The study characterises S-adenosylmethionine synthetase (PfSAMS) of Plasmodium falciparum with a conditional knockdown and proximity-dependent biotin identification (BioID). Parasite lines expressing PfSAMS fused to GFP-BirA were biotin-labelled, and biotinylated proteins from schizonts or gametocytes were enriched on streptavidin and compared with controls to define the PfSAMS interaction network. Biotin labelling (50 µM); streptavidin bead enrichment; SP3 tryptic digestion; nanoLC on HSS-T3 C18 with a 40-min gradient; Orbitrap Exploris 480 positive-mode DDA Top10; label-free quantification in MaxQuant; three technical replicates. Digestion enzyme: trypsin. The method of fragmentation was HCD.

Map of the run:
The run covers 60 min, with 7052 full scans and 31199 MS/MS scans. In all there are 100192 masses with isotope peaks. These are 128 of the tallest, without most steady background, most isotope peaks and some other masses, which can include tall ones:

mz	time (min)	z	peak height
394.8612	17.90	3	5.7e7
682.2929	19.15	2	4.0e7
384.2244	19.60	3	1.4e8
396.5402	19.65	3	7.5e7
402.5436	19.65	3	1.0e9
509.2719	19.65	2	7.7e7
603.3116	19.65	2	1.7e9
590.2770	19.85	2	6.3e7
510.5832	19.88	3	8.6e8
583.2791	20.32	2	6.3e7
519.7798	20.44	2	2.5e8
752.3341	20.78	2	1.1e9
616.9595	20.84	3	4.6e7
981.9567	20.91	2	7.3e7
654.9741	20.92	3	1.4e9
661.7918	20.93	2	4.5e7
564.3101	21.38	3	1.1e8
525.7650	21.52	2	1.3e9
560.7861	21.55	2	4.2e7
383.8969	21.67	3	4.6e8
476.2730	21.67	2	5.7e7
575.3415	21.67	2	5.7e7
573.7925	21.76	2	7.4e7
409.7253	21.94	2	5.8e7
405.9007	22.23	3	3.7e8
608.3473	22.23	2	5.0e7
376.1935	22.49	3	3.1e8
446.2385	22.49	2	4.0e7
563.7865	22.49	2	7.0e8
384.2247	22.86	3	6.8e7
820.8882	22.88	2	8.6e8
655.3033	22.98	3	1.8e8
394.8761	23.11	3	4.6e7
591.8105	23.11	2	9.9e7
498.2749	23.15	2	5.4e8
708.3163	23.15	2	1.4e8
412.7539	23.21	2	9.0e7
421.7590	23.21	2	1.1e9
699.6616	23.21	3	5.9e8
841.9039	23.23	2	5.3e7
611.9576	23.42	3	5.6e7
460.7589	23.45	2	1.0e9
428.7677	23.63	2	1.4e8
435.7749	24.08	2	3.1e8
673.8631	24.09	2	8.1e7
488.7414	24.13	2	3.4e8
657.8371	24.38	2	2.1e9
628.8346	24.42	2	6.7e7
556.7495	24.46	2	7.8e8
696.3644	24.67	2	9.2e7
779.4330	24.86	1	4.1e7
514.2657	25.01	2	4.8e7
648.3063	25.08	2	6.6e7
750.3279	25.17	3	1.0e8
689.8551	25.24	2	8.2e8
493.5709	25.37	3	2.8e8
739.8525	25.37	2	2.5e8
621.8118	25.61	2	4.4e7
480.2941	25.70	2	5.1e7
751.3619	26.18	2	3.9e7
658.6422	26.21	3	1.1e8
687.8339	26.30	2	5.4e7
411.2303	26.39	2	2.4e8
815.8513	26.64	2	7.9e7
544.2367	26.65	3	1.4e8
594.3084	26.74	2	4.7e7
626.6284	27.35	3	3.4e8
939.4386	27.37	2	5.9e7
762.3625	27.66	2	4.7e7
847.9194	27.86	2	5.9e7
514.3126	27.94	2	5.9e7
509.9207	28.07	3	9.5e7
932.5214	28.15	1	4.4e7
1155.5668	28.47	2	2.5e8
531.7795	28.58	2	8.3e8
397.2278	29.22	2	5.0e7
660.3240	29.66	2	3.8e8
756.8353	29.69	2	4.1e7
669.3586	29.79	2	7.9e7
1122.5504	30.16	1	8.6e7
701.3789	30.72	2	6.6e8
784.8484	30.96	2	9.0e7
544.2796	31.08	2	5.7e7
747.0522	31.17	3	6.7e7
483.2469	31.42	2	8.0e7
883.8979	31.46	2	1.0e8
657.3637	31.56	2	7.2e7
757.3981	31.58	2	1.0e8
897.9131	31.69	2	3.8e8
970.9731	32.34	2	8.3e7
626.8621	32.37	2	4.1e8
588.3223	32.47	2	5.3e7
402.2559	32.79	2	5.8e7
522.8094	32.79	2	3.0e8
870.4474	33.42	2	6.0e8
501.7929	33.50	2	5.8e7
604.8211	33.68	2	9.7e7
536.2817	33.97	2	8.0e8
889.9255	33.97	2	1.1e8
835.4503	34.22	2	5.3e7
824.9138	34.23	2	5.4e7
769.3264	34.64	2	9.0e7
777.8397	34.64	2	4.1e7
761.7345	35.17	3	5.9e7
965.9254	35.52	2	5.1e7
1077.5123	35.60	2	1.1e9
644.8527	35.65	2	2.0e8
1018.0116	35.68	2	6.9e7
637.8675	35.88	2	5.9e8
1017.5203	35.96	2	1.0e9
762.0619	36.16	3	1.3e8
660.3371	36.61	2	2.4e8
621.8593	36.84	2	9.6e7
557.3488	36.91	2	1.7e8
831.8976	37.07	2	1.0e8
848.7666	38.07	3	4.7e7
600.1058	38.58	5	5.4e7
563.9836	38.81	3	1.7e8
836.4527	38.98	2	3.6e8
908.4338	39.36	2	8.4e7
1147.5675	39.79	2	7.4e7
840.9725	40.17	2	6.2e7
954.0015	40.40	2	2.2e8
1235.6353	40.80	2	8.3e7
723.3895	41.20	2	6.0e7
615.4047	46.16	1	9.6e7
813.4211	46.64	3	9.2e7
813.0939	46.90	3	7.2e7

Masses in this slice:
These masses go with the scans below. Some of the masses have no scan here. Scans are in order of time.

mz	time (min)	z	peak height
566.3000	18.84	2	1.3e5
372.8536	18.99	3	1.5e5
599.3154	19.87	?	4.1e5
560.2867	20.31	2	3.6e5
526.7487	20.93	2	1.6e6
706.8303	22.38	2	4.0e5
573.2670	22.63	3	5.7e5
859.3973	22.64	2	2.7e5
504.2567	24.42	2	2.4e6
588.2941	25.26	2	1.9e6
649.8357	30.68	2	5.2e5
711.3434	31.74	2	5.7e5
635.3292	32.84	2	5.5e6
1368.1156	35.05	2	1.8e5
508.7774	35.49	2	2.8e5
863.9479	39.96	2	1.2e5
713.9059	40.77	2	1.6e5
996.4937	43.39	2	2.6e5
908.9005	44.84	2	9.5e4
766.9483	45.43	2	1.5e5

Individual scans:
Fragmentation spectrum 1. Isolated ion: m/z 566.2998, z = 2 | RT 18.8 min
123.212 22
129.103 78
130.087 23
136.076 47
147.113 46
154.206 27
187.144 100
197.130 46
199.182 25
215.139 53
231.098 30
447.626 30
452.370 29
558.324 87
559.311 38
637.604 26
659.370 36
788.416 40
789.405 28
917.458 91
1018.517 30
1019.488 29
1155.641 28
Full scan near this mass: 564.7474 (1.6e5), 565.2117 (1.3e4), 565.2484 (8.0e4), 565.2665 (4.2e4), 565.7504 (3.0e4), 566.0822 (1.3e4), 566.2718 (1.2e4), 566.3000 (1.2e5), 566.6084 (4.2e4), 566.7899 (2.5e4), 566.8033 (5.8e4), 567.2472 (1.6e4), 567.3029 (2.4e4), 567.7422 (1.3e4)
Fragment ions: 147.11 (y1), 558.32 (y5), 659.37 (y6), 788.42 (y7), 917.46 (y8), 215.14 (b2), 129.10 (y1-H2O), 130.09 (y1-NH3), 197.13 (b2-H2O), 187.14 (a2), 231.10 (int TE)
Best hit: LTEETPNSLK
Certainty: 0.99
Runners-up: -

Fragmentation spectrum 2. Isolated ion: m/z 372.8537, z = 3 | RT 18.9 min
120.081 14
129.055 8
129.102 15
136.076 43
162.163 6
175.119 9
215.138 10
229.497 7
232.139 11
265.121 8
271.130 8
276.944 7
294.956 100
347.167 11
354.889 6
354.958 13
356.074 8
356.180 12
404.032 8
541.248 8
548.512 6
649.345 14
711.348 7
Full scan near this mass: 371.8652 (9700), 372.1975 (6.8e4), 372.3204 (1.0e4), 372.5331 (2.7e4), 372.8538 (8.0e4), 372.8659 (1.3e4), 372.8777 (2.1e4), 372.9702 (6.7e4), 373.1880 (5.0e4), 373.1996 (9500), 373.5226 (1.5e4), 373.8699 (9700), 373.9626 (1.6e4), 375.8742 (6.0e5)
Fragment ions: 175.12 (y1), 232.14 (y2), 347.17 (y3), 541.25 (y5), 271.13 (y5++), 711.35 (y7), 356.18 (y7++), 265.12 (a2), 136.08 (imm Y)
Best hit: YEIAVGHN(deam)GR
Certainty: 0.98
Runners-up: -

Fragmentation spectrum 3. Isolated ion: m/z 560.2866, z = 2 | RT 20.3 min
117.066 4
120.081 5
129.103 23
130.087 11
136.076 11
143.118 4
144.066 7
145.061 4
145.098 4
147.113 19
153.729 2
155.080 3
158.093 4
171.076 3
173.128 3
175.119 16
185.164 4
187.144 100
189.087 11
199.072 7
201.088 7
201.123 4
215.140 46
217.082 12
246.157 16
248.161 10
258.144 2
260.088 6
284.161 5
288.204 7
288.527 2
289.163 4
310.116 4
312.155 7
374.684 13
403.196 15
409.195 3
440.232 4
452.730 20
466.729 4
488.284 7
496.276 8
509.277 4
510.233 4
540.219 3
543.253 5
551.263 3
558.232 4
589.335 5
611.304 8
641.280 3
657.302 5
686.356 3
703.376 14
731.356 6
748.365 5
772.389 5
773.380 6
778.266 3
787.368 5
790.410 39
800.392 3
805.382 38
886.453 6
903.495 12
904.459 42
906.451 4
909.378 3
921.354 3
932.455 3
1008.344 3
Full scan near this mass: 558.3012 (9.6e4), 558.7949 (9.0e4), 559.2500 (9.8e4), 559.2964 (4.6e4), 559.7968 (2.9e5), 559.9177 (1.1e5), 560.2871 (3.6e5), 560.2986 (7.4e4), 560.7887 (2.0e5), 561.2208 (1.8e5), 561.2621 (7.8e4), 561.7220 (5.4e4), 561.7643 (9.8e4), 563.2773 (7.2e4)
Fragment ions: 175.12 (y1), 288.20 (y2), 488.28 (y4), 589.34 (y5), 703.38 (y6), 790.41 (y7), 903.50 (y8), 217.08 (b2), 158.09 (y1-NH3), 686.36 (y6-NH3), 772.39 (y7-H2O), 773.38 (y7-NH3), 199.07 (b2-H2O), 312.16 (b3-H2O), 189.09 (a2)
Best hit: DTLSNTAEIR
Certainty: 0.99
Runners-up: -

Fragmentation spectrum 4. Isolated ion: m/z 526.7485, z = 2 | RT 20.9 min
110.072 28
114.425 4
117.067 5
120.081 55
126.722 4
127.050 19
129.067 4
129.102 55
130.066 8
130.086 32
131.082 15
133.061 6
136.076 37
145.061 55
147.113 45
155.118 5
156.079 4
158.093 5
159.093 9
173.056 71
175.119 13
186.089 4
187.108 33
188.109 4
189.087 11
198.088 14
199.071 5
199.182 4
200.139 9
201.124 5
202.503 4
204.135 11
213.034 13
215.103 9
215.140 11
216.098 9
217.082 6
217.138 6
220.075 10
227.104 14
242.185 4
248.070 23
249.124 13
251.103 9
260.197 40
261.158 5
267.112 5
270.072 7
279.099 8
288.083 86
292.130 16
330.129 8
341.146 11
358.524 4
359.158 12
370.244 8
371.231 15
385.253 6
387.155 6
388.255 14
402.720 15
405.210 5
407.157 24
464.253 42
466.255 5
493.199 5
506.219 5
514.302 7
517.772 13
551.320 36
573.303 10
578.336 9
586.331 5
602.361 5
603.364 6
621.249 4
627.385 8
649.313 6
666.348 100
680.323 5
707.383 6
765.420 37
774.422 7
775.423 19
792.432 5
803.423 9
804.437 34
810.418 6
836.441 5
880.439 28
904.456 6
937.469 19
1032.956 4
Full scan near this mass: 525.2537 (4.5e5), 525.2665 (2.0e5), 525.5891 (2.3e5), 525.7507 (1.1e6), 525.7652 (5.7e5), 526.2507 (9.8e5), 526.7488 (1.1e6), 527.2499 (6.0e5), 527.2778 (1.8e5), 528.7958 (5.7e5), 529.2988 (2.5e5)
Fragment ions: 147.11 (y1), 260.20 (y2), 388.26 (y3), 551.32 (y4), 666.35 (y5), 765.42 (y6), 880.44 (y7), 937.47 (y8), 173.06 (b2), 288.08 (b3), 387.16 (b4), 129.10 (y1-H2O), 130.09 (y1-NH3), 242.19 (y2-H2O), 370.24 (y3-H2O), 371.23 (y3-NH3), 649.31 (y5-NH3), 270.07 (b3-H2O), 145.06 (a2), 359.16 (a4), 187.11 (int DV-CO), 215.10 (int DV), 251.10 (int DY-CO), 279.10 (int DY), 292.13 (int YQ), 330.13 (int DVD), 407.16 (int DYQ), 136.08 (imm Y)
Best hit: N(deam)GDVDYQLK
Certainty: 0.99
Runners-up: -

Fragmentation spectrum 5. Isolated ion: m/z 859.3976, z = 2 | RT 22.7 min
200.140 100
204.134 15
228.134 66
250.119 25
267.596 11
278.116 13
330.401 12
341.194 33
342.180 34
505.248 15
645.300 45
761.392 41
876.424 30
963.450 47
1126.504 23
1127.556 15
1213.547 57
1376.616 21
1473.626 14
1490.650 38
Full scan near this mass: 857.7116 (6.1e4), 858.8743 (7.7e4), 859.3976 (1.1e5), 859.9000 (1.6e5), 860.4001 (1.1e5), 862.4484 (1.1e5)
Fragment ions: 204.13 (y2), 341.19 (y3), 761.39 (y7), 876.42 (y8), 963.45 (y9), 1126.50 (y10), 1213.55 (y11), 1376.62 (y12), 1490.65 (y13), 228.13 (b2), 342.18 (b3), 505.25 (b4), 1473.63 (y13-NH3), 200.14 (a2)
Best hit: NINYSYSN(deam)GSYLHGK
Certainty: 0.99
Runners-up: -

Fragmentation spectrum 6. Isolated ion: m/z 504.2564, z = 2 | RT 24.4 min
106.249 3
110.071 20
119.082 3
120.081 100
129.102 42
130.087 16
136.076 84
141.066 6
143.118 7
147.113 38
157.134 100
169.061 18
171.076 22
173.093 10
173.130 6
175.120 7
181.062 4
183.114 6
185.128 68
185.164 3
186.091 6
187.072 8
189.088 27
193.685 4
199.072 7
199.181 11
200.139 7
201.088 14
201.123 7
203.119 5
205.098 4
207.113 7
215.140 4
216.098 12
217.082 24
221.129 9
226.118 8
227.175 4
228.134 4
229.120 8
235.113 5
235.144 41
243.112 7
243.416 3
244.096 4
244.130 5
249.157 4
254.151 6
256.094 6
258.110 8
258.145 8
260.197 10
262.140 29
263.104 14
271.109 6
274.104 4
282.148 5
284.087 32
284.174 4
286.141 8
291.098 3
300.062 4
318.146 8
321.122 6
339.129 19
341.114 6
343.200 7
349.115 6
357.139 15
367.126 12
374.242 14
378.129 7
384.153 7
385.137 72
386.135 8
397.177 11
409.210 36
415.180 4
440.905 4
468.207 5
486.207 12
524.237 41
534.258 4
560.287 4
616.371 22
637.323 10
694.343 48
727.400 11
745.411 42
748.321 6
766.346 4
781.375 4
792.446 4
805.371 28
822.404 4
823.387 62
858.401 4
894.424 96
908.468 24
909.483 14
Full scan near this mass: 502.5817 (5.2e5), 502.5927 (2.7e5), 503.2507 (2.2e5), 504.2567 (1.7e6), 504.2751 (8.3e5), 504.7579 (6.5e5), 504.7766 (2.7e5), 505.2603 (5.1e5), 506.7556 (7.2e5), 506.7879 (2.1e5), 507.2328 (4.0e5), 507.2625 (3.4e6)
Fragment ions: 147.11 (y1), 262.14 (y2), 409.21 (y3), 524.24 (y4), 637.32 (y5), 694.34 (y6), 823.39 (y7), 894.42 (y8), 185.13 (b2), 129.10 (y1-H2O), 130.09 (y1-NH3), 244.13 (y2-H2O), 805.37 (y7-H2O), 157.13 (a2), 169.06 (int EG-H2O), 173.09 (int AE-CO), 187.07 (int EG), 201.09 (int AE), 201.12 (int ID-CO), 229.12 (int ID), 258.11 (int AEG), 263.10 (int DF), 286.14 (int GID), 378.13 (int DFD), 120.08 (imm F)
Best hit: IAEGIDFDK
Certainty: 0.99
Runners-up: -

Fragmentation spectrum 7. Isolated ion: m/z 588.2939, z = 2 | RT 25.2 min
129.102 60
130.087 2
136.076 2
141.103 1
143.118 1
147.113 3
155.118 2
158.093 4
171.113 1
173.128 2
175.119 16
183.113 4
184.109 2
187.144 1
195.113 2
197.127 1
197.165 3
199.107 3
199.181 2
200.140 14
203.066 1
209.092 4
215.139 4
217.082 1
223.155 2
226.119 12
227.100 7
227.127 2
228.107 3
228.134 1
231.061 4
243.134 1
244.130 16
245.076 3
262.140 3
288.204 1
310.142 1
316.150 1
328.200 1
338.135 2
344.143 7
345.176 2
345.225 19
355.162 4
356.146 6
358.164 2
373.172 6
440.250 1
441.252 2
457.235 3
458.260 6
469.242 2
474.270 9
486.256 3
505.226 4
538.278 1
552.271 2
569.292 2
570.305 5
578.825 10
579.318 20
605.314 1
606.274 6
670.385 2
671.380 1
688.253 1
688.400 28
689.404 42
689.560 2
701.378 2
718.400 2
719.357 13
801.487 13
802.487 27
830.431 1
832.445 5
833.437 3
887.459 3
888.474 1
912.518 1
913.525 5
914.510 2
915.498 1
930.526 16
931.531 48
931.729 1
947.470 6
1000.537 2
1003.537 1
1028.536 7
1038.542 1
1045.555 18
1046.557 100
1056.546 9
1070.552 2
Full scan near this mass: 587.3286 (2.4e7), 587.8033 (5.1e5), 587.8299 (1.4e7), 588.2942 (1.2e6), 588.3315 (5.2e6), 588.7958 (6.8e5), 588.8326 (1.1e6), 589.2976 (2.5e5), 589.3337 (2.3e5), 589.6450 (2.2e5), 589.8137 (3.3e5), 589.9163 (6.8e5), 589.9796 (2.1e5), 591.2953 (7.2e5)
Fragment ions: 147.11 (y1), 262.14 (y2), 505.23 (y5), 606.27 (y6), 719.36 (y7), 832.45 (y8), 231.06 (b2), 344.14 (b3), 457.24 (b4), 129.10 (y1-H2O), 130.09 (y1-NH3), 244.13 (y2-H2O), 373.17 (y3-H2O), 203.07 (a2), 316.15 (a3)
Best hit: DDLILTGGEDK
Certainty: 0.90
Runners-up: -

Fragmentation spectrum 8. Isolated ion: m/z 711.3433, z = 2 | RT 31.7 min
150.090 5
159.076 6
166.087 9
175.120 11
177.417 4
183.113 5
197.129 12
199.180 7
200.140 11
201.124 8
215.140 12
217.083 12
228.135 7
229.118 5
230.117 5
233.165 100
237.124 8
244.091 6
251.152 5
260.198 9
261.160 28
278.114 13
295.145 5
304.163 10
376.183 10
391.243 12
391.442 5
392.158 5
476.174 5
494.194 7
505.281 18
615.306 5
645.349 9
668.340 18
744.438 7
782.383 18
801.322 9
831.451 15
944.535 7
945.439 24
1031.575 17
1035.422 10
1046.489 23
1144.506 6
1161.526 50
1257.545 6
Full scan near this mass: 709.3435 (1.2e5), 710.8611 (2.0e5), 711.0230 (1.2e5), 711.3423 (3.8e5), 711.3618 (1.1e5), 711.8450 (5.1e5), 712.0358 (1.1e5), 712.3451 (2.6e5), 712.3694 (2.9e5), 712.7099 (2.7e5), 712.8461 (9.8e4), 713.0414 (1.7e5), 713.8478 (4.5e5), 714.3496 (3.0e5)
Fragment ions: 260.20 (y2), 391.24 (y3), 505.28 (y4), 668.34 (y5), 782.38 (y6), 945.44 (y7), 1046.49 (y8), 1161.53 (y9), 261.16 (b2), 376.18 (b3), 1144.51 (y9-NH3), 1257.55 (b10-H2O), 233.17 (a2), 201.12 (int LD-CO), 217.08 (int DT), 229.12 (int LD), 278.11 (int YN), 392.16 (int NYN)
Best hit: FLDTYNYNMLK
Certainty: 0.99
Runners-up: -

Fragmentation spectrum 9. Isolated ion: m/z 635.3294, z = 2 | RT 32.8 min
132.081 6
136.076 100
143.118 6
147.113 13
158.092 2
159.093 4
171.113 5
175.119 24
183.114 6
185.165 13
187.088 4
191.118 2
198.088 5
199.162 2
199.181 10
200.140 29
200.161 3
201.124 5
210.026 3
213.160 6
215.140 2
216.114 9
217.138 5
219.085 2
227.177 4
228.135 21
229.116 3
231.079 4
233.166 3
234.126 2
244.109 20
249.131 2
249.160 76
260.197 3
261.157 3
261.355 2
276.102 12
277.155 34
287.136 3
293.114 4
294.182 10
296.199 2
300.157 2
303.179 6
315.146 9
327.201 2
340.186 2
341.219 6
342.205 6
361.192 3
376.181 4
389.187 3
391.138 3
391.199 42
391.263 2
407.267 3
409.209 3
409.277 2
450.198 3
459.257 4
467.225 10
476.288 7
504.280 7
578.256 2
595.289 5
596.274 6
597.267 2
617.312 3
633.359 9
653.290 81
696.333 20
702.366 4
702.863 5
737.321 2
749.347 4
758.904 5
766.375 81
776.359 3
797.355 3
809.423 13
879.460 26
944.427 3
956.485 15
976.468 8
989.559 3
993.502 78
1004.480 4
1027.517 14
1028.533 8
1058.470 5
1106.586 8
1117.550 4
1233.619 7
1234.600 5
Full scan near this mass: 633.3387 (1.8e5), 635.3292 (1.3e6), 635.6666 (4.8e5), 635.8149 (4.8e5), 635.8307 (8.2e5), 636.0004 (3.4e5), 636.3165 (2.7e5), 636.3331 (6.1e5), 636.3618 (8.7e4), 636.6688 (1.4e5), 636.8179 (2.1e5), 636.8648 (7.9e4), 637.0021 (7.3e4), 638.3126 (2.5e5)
Fragment ions: 175.12 (y1), 467.23 (y3), 596.27 (y4), 653.29 (y5), 766.38 (y6), 879.46 (y7), 993.50 (y8), 1106.59 (y9), 277.16 (b2), 391.20 (b3), 504.28 (b4), 158.09 (y1-NH3), 287.14 (y2-NH3), 450.20 (y3-NH3), 578.26 (y4-H2O), 749.35 (y6-NH3), 976.47 (y8-NH3), 249.16 (a2), 476.29 (a4), 143.12 (int LG-CO), 171.11 (int LG), 199.18 (int IL-CO), 200.14 (int LN-CO), 227.18 (int IL), 228.14 (int LN), 293.11 (int EY), 300.16 (int LGE), 341.22 (int LNI), 136.08 (imm Y)
Best hit: YLNILGEYER
Certainty: 0.99
Runners-up: -

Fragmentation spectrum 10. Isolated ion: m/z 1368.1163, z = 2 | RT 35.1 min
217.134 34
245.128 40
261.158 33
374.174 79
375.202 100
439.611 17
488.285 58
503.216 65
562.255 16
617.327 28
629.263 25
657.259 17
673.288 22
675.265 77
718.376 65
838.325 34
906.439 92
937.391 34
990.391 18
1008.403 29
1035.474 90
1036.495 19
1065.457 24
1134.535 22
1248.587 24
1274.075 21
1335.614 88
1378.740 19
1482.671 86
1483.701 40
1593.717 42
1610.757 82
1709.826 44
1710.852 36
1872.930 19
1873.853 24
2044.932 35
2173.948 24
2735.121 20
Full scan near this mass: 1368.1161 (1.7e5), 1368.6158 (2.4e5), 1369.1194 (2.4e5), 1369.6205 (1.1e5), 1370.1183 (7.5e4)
Fragment ions: 261.16 (y2), 375.20 (y3), 488.29 (y4), 617.33 (y5), 718.38 (y6), 906.44 (y8), 1035.47 (y9), 1134.54 (y10), 1248.59 (y11), 1335.61 (y12), 1482.67 (y13), 1610.76 (y14), 1709.83 (y15), 2044.93 (y18), 2173.95 (y19), 1274.08 (y22++), 562.26 (b5), 1593.72 (y14-NH3), 673.29 (b6-H2O), 1008.40 (b9-H2O), 217.13 (int PF-CO), 245.13 (int PF), 374.17 (int PFE), 503.22 (int PFEE), 675.27 (int PFEEGD)
Best hit: TSPFEEGDYVQFSNVEGMTEINNK
Certainty: 0.99
Runners-up: -

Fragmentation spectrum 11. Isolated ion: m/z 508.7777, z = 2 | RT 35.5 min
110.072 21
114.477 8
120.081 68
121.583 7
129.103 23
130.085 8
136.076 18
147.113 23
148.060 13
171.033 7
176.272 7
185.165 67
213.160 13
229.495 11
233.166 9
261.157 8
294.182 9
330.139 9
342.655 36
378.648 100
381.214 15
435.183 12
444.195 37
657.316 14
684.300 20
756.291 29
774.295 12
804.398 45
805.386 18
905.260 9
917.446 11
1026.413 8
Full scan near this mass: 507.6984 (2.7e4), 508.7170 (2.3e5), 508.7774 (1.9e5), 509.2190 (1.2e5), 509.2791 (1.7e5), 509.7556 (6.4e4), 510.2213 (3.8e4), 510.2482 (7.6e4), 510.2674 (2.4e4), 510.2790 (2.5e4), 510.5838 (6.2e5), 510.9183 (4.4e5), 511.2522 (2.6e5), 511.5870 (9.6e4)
Fragment ions: 147.11 (y1), 294.18 (y2), 381.21 (y3), 804.40 (y6), 213.16 (b2), 129.10 (y1-H2O), 130.09 (y1-NH3), 185.17 (a2), 120.08 (imm F)
Best hit: VIFFESFK
Certainty: 0.99
Runners-up: -

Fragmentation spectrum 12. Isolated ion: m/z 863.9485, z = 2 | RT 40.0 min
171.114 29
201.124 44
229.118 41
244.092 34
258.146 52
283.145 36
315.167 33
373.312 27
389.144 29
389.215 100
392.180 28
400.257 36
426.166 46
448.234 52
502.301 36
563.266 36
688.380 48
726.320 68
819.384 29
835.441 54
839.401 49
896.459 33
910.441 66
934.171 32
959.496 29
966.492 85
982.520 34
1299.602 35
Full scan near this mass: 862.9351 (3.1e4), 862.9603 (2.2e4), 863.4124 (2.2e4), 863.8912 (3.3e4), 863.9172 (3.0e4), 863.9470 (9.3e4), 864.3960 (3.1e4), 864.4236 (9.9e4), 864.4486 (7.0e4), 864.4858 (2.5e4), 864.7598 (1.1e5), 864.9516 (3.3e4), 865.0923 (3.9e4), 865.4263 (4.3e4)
Fragment ions: 389.22 (y3), 502.30 (y4), 688.38 (y5), 835.44 (y6), 982.52 (y7), 171.11 (b2), 258.15 (b3), 315.17 (b4)
Best hit: IGSGLDTTFFWINQK
Certainty: 0.99
Runners-up: -

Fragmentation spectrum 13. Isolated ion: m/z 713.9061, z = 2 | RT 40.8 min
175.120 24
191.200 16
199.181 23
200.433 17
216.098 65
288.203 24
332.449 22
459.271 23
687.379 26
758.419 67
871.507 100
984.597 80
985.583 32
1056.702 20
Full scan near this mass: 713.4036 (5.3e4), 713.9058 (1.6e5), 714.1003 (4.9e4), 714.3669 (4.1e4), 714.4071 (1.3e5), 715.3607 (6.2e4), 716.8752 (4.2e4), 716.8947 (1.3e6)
Fragment ions: 175.12 (y1), 459.27 (y4), 687.38 (y6), 758.42 (y7), 871.51 (y8), 984.60 (y9), 216.10 (b2)
Best hit: NTNLLLALDNLGR
Certainty: 0.99
Runners-up: -

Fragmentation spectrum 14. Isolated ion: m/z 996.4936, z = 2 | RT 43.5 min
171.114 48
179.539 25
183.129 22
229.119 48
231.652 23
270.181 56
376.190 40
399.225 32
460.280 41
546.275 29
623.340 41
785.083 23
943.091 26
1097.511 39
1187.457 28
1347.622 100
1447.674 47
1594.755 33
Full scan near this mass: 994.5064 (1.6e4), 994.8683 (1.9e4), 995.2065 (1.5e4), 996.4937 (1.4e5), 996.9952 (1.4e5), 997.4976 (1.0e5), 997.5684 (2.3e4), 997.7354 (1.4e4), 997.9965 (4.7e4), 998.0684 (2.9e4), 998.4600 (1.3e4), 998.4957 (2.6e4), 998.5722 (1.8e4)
Fragment ions: 460.28 (y4), 623.34 (y5), 1097.51 (y9), 1347.62 (y11), 171.11 (b2), 270.18 (b3), 399.23 (b4), 229.12 (int VE), 376.19 (int VEF)
Best hit: GIVEFVSYDDMLYAIEK
Certainty: 0.90
Runners-up: -

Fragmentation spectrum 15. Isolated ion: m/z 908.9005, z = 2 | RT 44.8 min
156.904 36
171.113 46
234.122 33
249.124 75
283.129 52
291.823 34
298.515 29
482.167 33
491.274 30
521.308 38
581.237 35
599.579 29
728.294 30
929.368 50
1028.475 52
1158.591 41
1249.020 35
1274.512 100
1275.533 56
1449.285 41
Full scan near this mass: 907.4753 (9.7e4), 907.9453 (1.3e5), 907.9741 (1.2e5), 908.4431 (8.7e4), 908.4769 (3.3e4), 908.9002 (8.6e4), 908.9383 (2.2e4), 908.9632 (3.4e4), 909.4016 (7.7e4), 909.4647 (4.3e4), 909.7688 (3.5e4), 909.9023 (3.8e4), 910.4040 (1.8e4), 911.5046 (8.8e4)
Fragment ions: 283.13 (y2), 482.17 (b4), 581.24 (b5), 728.29 (b6), 929.37 (b8), 1274.51 (b11)
Best hit: DNDHVFSNVMDIFTY
Certainty: 0.90
Runners-up: -

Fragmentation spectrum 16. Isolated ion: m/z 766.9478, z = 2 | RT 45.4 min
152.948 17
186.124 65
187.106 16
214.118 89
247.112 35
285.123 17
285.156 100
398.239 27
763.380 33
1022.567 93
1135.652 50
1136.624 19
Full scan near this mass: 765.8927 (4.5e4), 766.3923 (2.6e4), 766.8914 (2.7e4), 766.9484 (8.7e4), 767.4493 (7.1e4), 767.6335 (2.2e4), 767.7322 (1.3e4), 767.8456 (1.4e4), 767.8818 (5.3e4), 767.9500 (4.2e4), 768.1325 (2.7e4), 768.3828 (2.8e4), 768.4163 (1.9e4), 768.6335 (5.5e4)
Fragment ions: 1022.57 (y8), 1135.65 (y9), 214.12 (b2), 285.16 (b3), 398.24 (b4), 186.12 (a2), 763.38 (int PYFQNL)
Best hit: NVAILPYFQNLLK
Certainty: 0.90
Runners-up: -

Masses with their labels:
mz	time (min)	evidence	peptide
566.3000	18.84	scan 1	LTEETPNSLK
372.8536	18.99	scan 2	YEIAVGHN(deam)GR
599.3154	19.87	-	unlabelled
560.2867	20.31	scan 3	DTLSNTAEIR
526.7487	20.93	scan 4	N(deam)GDVDYQLK
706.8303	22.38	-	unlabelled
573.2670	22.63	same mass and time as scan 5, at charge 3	NINYSYSN(deam)GSYLHGK
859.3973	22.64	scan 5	NINYSYSN(deam)GSYLHGK
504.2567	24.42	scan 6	IAEGIDFDK
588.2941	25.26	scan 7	DDLILTGGEDK
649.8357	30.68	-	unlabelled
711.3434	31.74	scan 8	FLDTYNYNMLK
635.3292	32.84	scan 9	YLNILGEYER
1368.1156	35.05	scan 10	TSPFEEGDYVQFSNVEGMTEINNK
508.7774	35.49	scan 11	VIFFESFK
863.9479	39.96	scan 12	IGSGLDTTFFWINQK
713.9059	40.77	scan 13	NTNLLLALDNLGR
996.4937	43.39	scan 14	GIVEFVSYDDMLYAIEK
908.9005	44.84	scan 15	DNDHVFSNVMDIFTY
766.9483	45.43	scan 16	NVAILPYFQNLLK